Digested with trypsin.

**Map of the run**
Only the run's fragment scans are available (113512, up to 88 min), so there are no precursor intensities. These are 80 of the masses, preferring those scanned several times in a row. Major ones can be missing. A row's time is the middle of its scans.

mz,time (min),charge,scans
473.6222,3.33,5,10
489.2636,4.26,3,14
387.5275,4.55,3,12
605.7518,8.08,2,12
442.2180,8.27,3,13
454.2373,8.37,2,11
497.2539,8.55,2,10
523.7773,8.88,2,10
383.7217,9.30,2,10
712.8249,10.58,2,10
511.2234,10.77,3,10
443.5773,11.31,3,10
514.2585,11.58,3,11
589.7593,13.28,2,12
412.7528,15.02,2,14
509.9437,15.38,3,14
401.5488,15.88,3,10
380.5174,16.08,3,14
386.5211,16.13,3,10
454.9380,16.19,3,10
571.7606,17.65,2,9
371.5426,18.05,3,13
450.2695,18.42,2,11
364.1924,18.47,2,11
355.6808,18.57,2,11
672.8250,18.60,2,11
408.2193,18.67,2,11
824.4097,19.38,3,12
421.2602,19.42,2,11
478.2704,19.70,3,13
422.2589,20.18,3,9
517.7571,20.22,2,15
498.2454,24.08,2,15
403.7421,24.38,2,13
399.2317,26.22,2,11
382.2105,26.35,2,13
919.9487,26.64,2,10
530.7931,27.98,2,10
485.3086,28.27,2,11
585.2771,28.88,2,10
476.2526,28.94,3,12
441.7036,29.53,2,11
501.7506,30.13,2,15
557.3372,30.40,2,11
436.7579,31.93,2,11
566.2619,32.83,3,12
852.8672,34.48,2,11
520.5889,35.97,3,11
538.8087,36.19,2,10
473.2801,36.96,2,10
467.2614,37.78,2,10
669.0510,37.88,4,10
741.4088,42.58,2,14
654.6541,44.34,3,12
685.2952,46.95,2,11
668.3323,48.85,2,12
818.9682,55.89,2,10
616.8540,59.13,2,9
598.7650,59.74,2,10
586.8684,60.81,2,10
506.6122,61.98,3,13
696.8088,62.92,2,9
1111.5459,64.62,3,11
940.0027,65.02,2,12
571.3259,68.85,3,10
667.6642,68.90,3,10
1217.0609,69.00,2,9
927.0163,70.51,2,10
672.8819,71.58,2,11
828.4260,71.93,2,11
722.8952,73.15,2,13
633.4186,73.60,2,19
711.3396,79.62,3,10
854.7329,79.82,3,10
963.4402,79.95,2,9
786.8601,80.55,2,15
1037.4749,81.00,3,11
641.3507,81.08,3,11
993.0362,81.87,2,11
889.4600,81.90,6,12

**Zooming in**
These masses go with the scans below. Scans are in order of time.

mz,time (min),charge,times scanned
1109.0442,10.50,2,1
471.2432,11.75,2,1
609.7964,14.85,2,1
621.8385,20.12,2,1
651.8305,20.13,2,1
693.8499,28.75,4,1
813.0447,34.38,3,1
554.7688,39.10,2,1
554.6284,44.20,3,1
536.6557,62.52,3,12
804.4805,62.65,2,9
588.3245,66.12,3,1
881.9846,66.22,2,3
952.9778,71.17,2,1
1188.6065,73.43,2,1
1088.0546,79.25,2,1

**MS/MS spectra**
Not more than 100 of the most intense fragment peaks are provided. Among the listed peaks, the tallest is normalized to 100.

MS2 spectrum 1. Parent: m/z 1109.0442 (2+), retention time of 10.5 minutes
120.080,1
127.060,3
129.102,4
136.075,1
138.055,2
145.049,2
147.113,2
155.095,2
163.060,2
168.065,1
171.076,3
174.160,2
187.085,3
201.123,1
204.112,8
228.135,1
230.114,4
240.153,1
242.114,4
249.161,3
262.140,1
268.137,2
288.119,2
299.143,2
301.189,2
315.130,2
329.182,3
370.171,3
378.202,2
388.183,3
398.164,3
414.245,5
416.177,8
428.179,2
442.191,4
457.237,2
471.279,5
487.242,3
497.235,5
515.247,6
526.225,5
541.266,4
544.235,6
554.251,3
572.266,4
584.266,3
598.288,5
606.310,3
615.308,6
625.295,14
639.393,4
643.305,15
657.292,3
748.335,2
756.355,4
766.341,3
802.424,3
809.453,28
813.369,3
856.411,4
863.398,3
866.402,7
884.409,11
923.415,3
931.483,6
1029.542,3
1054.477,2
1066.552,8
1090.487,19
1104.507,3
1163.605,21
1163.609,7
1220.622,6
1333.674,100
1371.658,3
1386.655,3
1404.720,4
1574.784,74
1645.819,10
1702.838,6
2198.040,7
Putative peptide: GETGAVGAP(+15.99)GAP(+15.99)GPP(+15.99)GSP(+15.99)GPAGPIGK [medium]
Explained peaks: 129.10 [y1-H2O] | 147.11 [y1] | 171.08 [int(P(+15.99)G)] | 228.14 [int(GAV)] | 230.11 [int(TGA)] | 242.11 [int(GAP(+15.99))] | 288.12 [b3] | 315.13 [int(GSP(+15.99)G)] | 329.18 [int(TGAV)] | 388.18 [a5] | 398.16 [b5-H2O] | 416.18 [b5] | 428.18 [int(P(+15.99)GSP(+15.99)G)] | 497.24 [b6-H2O] | 515.25 [b6] | 554.25 [b7-H2O] | 572.27 [b7] | 615.31 [a8] | 625.30 [b8-H2O] | 643.31 [b8] | 756.36 [b9] | 809.45 [y9] | 813.37 [b10] | 856.41 [a11] | 866.40 [b11-H2O] | 884.41 [b11] | 1054.48 [b13] | 1066.55 [y12] | 1163.61 [y13] | 1220.62 [y14] | 1333.67 [y15] | 1404.72 [y16] | 1574.78 [y18] | 1645.82 [y19] | 1702.84 [y20]

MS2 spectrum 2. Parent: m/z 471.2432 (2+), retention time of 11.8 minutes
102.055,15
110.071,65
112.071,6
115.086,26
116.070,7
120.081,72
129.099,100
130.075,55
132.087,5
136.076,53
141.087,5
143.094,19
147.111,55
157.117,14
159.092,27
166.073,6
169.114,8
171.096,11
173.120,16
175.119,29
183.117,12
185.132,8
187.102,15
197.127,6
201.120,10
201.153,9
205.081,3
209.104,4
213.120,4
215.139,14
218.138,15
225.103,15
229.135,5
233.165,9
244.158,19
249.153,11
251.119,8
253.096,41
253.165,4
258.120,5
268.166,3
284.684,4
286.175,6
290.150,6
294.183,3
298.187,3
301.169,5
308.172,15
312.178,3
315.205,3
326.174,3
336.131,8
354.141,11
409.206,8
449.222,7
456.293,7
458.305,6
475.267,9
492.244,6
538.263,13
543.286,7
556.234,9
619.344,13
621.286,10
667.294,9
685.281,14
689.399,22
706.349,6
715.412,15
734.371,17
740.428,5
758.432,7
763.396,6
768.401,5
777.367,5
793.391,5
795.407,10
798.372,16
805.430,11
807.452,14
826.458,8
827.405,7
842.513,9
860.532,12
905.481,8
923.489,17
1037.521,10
Putative peptide: DHTIAWAK [high]
Explained peaks: 110.07 [imm H] | 147.11 [y1] | 159.09 [imm W] | 253.10 [b2] | 268.17 [int(TIA-H2O)] | 286.18 [int(TIA)] | 336.13 [b3-H2O] | 354.14 [b3] | 475.27 [y4] | 538.26 [b5] | 689.40 [y6] | 777.37 [b7-H2O] | 826.46 [y7]

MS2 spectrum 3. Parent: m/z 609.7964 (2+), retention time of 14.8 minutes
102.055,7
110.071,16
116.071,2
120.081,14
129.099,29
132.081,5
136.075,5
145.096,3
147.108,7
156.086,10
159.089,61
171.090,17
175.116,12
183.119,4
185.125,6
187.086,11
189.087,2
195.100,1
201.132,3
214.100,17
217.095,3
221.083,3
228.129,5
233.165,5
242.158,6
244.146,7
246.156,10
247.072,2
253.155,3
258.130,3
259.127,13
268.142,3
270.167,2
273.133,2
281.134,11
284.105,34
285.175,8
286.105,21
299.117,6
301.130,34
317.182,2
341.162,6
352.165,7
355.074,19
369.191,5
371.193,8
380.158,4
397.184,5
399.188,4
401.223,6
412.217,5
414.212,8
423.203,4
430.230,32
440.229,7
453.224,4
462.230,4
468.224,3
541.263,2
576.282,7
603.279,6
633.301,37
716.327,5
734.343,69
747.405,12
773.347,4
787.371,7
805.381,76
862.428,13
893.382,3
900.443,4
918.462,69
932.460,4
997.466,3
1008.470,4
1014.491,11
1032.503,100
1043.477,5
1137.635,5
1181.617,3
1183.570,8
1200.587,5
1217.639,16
Putative peptide: WNLATGNSEAR [high]
Explained peaks: 102.06 [imm E] | 159.09 [a1] | 175.12 [y1] | 246.16 [y2] | 273.13 [a2] | 284.11 [b2-NH3] | 301.13 [b2] | 397.18 [b3-NH3] | 414.21 [b3] | 462.23 [y4] | 468.22 [b4-NH3] | 576.28 [y5] | 633.30 [y6] | 716.33 [y7-H2O] | 734.34 [y7] | 787.37 [y8-H2O] | 805.38 [y8] | 900.44 [y9-H2O] | 918.46 [y9] | 1014.49 [y10-H2O] | 1032.50 [y10]

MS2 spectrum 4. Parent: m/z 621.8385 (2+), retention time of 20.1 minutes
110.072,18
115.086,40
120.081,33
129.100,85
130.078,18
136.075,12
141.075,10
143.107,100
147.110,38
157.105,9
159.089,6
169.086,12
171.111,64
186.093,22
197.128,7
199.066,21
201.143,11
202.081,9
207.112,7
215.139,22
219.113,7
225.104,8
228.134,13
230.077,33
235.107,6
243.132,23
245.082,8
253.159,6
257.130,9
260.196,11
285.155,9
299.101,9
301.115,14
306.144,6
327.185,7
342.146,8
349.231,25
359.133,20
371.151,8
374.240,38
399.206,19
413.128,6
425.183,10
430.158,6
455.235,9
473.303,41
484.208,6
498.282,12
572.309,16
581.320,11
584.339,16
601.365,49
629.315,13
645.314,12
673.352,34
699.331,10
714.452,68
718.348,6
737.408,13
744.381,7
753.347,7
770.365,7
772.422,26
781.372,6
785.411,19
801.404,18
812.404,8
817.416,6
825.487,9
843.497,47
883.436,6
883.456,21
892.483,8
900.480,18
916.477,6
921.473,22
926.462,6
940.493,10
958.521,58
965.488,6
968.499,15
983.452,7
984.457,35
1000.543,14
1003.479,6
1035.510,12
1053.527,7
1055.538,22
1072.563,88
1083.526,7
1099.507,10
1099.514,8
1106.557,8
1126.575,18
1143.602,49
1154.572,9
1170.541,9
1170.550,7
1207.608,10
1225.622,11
Putative peptide: VANDELQVNIK [high]
Explained peaks: 129.10 [y1-H2O] | 171.11 [b2] | 260.20 [y2] | 285.16 [b3] | 301.12 [int(AND)] | 374.24 [y3] | 430.16 [int(ANDE)] | 473.30 [y4] | 572.31 [y10^2] | 584.34 [y5-NH3] | 601.37 [y5] | 714.45 [y6] | 753.35 [b7-NH3] | 770.37 [b7] | 825.49 [y7-H2O] | 843.50 [y7] | 958.52 [y8] | 1055.54 [y9-NH3] | 1072.56 [y9] | 1126.58 [y10-NH3] | 1143.60 [y10]

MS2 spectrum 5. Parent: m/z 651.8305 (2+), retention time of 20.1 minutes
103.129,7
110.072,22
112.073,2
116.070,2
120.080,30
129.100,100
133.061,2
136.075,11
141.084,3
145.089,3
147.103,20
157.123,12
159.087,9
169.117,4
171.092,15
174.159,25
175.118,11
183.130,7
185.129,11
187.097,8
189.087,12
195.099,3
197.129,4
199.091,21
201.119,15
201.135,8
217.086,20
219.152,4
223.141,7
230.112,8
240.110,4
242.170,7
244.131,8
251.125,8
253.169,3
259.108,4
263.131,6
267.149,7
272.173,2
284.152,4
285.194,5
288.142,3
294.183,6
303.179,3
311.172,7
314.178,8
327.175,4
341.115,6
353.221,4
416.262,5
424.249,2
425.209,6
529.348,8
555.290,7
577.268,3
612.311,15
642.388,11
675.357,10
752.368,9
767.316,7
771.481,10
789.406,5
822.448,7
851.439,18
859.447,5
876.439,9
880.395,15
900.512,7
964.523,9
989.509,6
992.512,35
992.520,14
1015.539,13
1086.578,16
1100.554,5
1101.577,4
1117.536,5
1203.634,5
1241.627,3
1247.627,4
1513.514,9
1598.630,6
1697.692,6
Putative peptide: SEADEEIIIQR [fairly high]
Explained peaks: 175.12 [y1] | 189.09 [a2] | 217.09 [b2] | 303.18 [y2] | 416.26 [y3] | 529.35 [y4] | 771.48 [y6] | 900.51 [y7] | 1015.54 [y8] | 1086.58 [y9]

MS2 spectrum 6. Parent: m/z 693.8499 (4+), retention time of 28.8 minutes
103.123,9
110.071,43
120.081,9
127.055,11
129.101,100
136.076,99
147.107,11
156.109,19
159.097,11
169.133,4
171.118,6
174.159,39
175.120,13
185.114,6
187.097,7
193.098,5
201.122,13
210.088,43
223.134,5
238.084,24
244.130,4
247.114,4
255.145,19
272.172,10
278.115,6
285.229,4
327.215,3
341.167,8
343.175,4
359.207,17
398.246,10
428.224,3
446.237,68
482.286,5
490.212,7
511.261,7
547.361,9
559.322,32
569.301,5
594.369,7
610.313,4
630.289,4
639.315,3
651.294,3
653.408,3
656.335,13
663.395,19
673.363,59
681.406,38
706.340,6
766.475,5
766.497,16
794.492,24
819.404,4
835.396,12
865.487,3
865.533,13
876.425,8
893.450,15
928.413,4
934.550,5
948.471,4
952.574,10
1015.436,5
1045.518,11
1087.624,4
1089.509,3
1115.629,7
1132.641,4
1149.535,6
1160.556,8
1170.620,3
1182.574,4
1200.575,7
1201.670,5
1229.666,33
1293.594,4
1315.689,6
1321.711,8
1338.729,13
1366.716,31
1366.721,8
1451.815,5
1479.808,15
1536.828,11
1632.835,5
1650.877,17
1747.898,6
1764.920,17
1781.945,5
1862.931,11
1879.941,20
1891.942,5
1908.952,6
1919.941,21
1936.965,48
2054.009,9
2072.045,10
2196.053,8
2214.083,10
Putative peptide: AGIRPVSIASYNHLGNNDGYNLSSPR [high]
Explained peaks: 110.07 [imm H] | 136.08 [imm Y] | 175.12 [y1] | 201.12 [int(SI)] | 255.15 [y2-NH3] | 272.17 [y2] | 278.12 [int(YN)] | 327.22 [int(GIR)] | 359.21 [y3] | 398.25 [b4] | 428.22 [y4-H2O] | 446.24 [y4] | 559.32 [y5] | 594.37 [b6] | 653.41 [a7] | 656.34 [y6-NH3] | 663.40 [b7-H2O] | 673.36 [y6] | 681.41 [b7] | 766.50 [a8] | 794.49 [b8] | 819.40 [y7-NH3] | 865.53 [b9] | 876.43 [y8-NH3] | 893.45 [y8] | 934.55 [b10-H2O] | 952.57 [b10] | 1087.62 [a11] | 1115.63 [b11] | 1201.67 [a12] | 1229.67 [b12] | 1293.59 [y12] | 1338.73 [a13] | 1366.72 [b13] | 1451.82 [a14] | 1479.81 [b14] | 1536.83 [b15] | 1650.88 [b16] | 1747.90 [b17-NH3] | 1764.92 [b17] | 1862.93 [b18-NH3] | 1879.94 [b18] | 1919.94 [b19-NH3] | 1936.97 [b19] | 2196.05 [b21-H2O] | 2214.08 [b21]

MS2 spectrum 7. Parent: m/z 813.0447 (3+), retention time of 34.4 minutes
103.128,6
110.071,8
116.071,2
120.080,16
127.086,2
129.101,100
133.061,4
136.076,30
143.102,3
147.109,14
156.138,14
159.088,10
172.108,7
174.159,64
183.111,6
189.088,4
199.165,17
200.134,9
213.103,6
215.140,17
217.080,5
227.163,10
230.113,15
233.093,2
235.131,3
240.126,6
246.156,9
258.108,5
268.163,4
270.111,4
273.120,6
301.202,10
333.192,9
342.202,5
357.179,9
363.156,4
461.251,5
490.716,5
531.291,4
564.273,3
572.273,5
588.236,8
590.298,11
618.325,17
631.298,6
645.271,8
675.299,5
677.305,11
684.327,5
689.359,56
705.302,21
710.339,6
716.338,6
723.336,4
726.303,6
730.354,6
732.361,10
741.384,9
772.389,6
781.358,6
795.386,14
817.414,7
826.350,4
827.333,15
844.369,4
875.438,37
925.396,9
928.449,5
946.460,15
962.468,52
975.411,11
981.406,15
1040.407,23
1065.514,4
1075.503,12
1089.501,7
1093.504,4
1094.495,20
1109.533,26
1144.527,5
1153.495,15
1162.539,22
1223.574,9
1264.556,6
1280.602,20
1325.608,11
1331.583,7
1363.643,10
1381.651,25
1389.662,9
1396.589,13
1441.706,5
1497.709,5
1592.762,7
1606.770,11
Putative peptide: QASGFDHTPGLYSEEQVEQWK isolated at M+1 [high]
Explained peaks: 110.07 [imm H] | 120.08 [imm F] | 129.10 [y1-H2O] | 136.08 [imm Y] | 172.11 [a2] | 270.11 [b3-NH3] | 333.19 [y2] | 357.18 [int(EQV)] | 363.16 [b7-H2O^2] | 461.25 [y3] | 490.72 [b10-H2O^2] | 572.27 [y4-H2O] | 588.24 [b6-H2O] | 590.30 [y4] | 689.36 [y5] | 817.41 [y6] | 826.35 [b8-H2O] | 827.33 [b8-NH3] | 844.37 [b8] | 928.45 [y7-H2O] | 946.46 [y7] | 981.41 [b10-NH3] | 1075.50 [y8] | 1093.50 [b11-H2O] | 1094.50 [b11-NH3] | 1144.53 [y9-H2O] | 1162.54 [y9] | 1325.61 [y10] | 1592.76 [y13]

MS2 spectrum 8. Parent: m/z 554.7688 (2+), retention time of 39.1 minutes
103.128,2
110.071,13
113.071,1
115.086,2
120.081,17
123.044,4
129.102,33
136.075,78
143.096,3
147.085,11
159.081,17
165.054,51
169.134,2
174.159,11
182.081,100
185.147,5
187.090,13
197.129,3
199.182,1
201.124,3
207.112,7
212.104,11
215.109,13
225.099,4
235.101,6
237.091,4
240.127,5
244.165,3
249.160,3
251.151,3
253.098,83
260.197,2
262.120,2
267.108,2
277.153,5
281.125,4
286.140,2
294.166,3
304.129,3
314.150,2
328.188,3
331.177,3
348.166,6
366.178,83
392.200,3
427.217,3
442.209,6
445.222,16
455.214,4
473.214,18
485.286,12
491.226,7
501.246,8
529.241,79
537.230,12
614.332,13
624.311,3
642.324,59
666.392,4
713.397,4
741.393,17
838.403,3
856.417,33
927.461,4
Putative peptide: DHIYIVDAY [high]
Explained peaks: 110.07 [imm H] | 136.08 [imm Y] | 182.08 [y1] | 225.10 [a2] | 249.16 [int(IY-CO)] | 251.15 [int(HI)] | 277.15 [int(IY)] | 286.14 [int(VDA)] | 328.19 [int(IVD)] | 348.17 [b3-H2O] | 366.18 [b3] | 501.25 [a4] | 529.24 [b4] | 614.33 [a5] | 624.31 [b5-H2O] | 642.32 [b5] | 713.40 [a6] | 741.39 [b6] | 838.40 [b7-H2O] | 856.42 [b7] | 927.46 [b8]

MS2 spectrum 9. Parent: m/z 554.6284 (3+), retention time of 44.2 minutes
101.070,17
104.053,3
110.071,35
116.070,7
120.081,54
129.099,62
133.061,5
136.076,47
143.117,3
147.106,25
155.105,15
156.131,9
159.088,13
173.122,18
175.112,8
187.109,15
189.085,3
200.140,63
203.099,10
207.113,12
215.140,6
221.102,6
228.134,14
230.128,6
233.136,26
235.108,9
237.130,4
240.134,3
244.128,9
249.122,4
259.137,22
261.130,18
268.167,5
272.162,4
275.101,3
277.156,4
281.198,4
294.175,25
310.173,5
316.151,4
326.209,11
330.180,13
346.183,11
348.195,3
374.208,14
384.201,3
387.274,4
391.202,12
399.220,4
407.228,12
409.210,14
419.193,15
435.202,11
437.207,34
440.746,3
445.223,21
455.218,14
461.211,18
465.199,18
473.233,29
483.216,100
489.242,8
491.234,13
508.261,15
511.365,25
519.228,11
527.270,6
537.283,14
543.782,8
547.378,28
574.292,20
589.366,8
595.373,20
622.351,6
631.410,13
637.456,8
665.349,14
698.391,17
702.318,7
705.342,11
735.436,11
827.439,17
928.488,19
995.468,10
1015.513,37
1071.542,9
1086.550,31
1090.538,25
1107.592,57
Putative peptide: NIFSLASTESSHLVR isolated at M+1 [medium]
Explained peaks: 110.07 [imm H] | 120.08 [imm F] | 200.14 [a2] | 228.13 [b2] | 272.16 [int(SLA)] | 330.18 [int(IFS-H2O)] | 348.20 [int(IFS)] | 387.27 [y3] | 508.26 [y9^2] | 543.78 [y10^2] | 698.39 [y6] | 827.44 [y7] | 928.49 [y8] | 1015.51 [y9] | 1086.55 [y10]

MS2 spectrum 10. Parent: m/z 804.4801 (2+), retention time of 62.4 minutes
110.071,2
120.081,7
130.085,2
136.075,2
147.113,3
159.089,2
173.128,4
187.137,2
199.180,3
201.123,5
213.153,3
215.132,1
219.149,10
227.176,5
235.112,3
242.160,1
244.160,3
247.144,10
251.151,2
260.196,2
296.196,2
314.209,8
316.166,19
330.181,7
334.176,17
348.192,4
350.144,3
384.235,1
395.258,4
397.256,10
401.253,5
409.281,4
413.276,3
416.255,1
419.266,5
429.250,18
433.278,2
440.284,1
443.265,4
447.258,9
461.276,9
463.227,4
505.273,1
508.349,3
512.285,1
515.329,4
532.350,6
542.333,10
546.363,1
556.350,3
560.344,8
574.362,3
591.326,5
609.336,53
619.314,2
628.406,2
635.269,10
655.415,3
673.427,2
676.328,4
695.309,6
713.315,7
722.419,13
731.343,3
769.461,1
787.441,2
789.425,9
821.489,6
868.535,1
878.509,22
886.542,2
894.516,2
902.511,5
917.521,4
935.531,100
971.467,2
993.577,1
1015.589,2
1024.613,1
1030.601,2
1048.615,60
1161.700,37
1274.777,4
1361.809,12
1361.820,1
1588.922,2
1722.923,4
Putative peptide: VFSILLGGVIPDHLK [high]
Explained peaks: 110.07 [imm H] | 120.08 [imm F] | 130.09 [y1-NH3] | 147.11 [y1] | 173.13 [int(SI-CO)] | 199.18 [int(IL-CO)] | 201.12 [int(SI)] | 219.15 [a2] | 227.18 [int(IL)] | 247.14 [b2] | 251.15 [int(HL)] | 260.20 [y2] | 296.20 [int(SIL-H2O)] | 314.21 [int(SIL)] | 316.17 [b3-H2O] | 330.18 [int(FSI-H2O)] | 334.18 [b3] | 348.19 [int(FSI)] | 350.14 [int(PDH)] | 397.26 [y3] | 419.27 [a4] | 429.25 [b4-H2O] | 447.26 [b4] | 461.28 [int(FSIL)] | 463.23 [int(IPDH)] | 512.29 [y4] | 532.35 [a5] | 542.33 [b5-H2O] | 560.34 [b5] | 591.33 [y5-H2O] | 609.34 [y5] | 655.42 [b6-H2O] | 673.43 [b6] | 722.42 [y6] | 769.46 [b8-H2O] | 821.49 [y7] | 868.54 [b9-H2O] | 878.51 [y8] | 886.54 [b9] | 917.52 [y9-H2O] | 935.53 [y9] | 1030.60 [y10-H2O] | 1048.62 [y10] | 1161.70 [y11] | 1274.78 [y12] | 1361.82 [y13]

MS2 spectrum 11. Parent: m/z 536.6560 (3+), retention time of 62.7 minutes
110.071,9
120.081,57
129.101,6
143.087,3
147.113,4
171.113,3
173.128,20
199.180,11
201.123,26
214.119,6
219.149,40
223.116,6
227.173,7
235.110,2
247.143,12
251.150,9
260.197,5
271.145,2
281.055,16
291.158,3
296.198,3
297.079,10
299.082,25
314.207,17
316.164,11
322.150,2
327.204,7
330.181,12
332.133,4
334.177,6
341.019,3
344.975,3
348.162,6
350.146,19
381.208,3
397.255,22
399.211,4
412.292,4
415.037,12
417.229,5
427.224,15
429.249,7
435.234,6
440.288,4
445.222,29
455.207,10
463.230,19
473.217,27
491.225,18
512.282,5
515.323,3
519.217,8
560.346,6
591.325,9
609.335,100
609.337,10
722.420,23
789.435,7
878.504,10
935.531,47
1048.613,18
Same neutral mass as scan 10, in a different charge state and at about the same time. Recurring here: scan 10's y2, y3, y4, y5, y6, y8, y9 and y10.
Putative peptide: VFSILLGGVIPDHLK [high]
Explained peaks: 110.07 [imm H] | 120.08 [imm F] | 129.10 [y1-H2O] | 147.11 [y1] | 171.11 [int(LG)] | 173.13 [int(SI-CO)] | 199.18 [int(IL-CO)] | 201.12 [int(SI)] | 214.12 [int(GGV)] | 219.15 [a2] | 227.17 [int(IL)] | 235.11 [int(FS)] | 247.14 [b2] | 251.15 [int(HL)] | 260.20 [y2] | 296.20 [int(SIL-H2O)] | 314.21 [int(SIL)] | 316.16 [b3-H2O] | 327.20 [int(LGGV)] | 334.18 [b3] | 350.15 [int(PDH)] | 397.26 [y3] | 429.25 [b4-H2O] | 463.23 [int(IPDH)] | 512.28 [y4] | 560.35 [b5] | 591.33 [y5-H2O] | 609.34 [y5] | 722.42 [y6] | 878.50 [y8] | 935.53 [y9] | 1048.61 [y10]

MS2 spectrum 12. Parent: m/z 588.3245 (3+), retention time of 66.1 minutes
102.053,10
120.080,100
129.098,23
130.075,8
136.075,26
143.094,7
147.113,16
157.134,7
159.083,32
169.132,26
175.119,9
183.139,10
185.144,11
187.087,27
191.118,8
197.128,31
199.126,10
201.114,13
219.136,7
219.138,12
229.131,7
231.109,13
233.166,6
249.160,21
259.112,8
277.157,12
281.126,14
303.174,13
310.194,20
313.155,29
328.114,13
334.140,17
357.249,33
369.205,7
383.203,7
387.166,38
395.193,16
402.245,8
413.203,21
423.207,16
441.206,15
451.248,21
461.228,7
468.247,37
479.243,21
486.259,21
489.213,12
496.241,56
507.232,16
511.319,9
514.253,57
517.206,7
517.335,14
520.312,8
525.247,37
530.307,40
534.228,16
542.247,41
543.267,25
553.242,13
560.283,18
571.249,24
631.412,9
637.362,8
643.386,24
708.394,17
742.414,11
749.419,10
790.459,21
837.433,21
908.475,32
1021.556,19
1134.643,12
Putative peptide: GEFVPVLLAETSYPIK [high]
Explained peaks: 120.08 [imm F] | 136.08 [imm Y] | 147.11 [y1] | 334.14 [b3] | 357.25 [y3] | 520.31 [y4] | 708.39 [y6] | 742.41 [b7] | 837.43 [y7] | 908.48 [y8] | 1021.56 [y9] | 1134.64 [y10]

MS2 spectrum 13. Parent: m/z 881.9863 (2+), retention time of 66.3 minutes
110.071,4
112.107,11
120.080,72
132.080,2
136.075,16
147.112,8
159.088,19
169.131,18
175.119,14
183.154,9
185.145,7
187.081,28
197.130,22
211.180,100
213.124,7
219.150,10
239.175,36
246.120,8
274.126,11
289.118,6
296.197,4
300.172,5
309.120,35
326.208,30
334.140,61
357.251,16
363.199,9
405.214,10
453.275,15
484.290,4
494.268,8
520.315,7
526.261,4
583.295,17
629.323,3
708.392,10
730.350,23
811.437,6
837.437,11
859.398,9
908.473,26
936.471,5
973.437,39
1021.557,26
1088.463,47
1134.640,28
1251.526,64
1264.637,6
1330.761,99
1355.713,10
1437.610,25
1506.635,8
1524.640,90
Same neutral mass as scan 12, at another charge and at about the same time. The peaks in common include scan 12's y1, y3, y4, y6, y7, y8, y9 and y10.
Putative peptide: GEFVPVLLAETSYPIK [high]
Explained peaks: 120.08 [imm F] | 136.08 [imm Y] | 147.11 [y1] | 296.20 [int(VPV)] | 334.14 [b3] | 357.25 [y3] | 520.32 [y4] | 708.39 [y6] | 837.44 [y7] | 908.47 [y8] | 1021.56 [y9] | 1134.64 [y10] | 1330.76 [y12]

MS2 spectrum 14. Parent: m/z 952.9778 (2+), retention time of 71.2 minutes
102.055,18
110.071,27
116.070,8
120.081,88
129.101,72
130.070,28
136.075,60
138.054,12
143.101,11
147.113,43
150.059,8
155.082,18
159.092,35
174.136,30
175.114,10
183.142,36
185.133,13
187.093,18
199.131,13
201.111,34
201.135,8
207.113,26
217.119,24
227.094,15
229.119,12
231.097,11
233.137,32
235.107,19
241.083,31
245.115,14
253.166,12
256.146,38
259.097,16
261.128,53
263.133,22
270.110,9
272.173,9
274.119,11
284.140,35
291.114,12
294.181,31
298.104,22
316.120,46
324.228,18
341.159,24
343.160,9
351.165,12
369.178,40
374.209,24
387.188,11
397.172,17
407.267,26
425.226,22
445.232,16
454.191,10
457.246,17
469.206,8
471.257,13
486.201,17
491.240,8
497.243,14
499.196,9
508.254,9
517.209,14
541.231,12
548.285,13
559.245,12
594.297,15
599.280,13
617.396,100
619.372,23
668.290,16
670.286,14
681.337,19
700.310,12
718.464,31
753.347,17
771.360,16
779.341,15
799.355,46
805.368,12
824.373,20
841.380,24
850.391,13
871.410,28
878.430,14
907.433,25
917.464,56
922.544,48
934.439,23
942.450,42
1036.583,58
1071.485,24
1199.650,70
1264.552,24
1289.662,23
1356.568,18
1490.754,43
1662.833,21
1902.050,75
Putative peptide: EEGVGSFYNGFTPILFK [high]
Explained peaks: 102.06 [a1] | 120.08 [imm F] | 129.10 [y1-H2O] | 136.08 [imm Y] | 147.11 [y1] | 231.10 [a2] | 241.08 [b2-H2O] | 259.10 [b2] | 294.18 [y2] | 298.10 [b3-H2O] | 324.23 [int(PIL)] | 343.16 [int(EGVG)] | 397.17 [b4-H2O] | 407.27 [y3] | 454.19 [b5-H2O] | 541.23 [b6-H2O] | 559.25 [b6] | 617.40 [y5] | 718.46 [y6] | 922.54 [y8] | 1036.58 [y9] | 1199.65 [y10] | 1490.75 [y13]

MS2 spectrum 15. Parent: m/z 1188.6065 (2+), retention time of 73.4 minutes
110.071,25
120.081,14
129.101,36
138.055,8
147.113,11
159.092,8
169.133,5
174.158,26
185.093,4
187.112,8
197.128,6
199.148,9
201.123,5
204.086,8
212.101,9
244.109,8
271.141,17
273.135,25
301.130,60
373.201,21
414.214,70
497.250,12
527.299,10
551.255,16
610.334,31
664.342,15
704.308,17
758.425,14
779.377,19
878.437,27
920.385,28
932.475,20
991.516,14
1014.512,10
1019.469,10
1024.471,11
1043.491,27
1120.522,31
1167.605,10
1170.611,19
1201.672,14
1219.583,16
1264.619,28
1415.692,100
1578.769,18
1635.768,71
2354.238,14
Putative peptide: NWILTIGYPVVTVSESEDPEK [high]
Explained peaks: 129.10 [y1-H2O] | 147.11 [y1] | 159.09 [imm W] | 169.13 [int(PV-CO)] | 197.13 [int(PV)] | 201.12 [int(VT)] | 273.14 [a2] | 301.13 [b2] | 373.20 [y3] | 414.21 [b3] | 527.30 [b4] | 610.33 [b5-H2O] | 704.31 [y6] | 920.39 [y8] | 1019.47 [y9] | 1120.52 [y10] | 1219.58 [y11] | 1415.69 [y13] | 1578.77 [y14] | 1635.77 [y15]

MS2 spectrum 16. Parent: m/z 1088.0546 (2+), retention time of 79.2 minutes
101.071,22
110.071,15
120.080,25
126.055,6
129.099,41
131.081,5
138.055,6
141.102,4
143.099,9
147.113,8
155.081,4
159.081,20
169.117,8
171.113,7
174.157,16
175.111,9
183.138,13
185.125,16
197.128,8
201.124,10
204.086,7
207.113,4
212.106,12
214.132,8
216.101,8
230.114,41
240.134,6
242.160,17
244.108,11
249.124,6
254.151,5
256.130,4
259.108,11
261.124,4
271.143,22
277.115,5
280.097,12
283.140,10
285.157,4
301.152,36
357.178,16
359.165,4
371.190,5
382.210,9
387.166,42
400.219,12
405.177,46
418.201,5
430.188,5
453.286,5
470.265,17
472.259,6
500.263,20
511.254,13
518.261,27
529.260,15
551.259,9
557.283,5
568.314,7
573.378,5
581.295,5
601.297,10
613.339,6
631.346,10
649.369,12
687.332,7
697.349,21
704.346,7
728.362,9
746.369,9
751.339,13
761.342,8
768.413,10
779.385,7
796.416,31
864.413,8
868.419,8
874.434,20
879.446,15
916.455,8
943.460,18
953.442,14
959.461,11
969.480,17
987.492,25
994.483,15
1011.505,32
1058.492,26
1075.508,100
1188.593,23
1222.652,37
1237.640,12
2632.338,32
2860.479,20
Putative peptide: EFQIIDQLLPNLKDEVM(+15.99)N [high]
Explained peaks: 101.07 [imm Q] | 120.08 [imm F] | 249.12 [a2] | 259.11 [b2-H2O] | 277.12 [b2] | 280.10 [y2] | 357.18 [int(IDQ)] | 387.17 [b3-H2O] | 405.18 [b3] | 470.27 [int(QIID)] | 518.26 [b4] | 613.34 [b5-H2O] | 631.35 [b5] | 687.33 [y6-CH4SO] | 697.35 [int(PNLKDE)] | 728.36 [b6-H2O] | 746.37 [b6] | 864.41 [y7] | 874.43 [b7] | 1011.51 [y9-CH4SO] | 1058.49 [y9-NH3] | 1075.51 [y9] | 1188.59 [y10]

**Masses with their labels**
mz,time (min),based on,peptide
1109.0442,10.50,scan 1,GETGAVGAP(+15.99)GAP(+15.99)GPP(+15.99)GSP(+15.99)GPAGPIGK (uncertain)
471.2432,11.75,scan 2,DHTIAWAK
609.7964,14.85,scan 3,WNLATGNSEAR
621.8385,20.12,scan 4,VANDELQVNIK
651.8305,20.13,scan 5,SEADEEIIIQR
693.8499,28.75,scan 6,AGIRPVSIASYNHLGNNDGYNLSSPR
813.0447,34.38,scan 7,QASGFDHTPGLYSEEQVEQWK isolated at M+1
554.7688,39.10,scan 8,DHIYIVDAY
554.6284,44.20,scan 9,NIFSLASTESSHLVR isolated at M+1 (uncertain)
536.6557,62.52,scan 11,VFSILLGGVIPDHLK
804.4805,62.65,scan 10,VFSILLGGVIPDHLK
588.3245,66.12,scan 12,GEFVPVLLAETSYPIK
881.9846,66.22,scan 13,GEFVPVLLAETSYPIK
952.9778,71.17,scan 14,EEGVGSFYNGFTPILFK
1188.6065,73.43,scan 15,NWILTIGYPVVTVSESEDPEK
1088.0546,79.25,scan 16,EFQIIDQLLPNLKDEVM(+15.99)N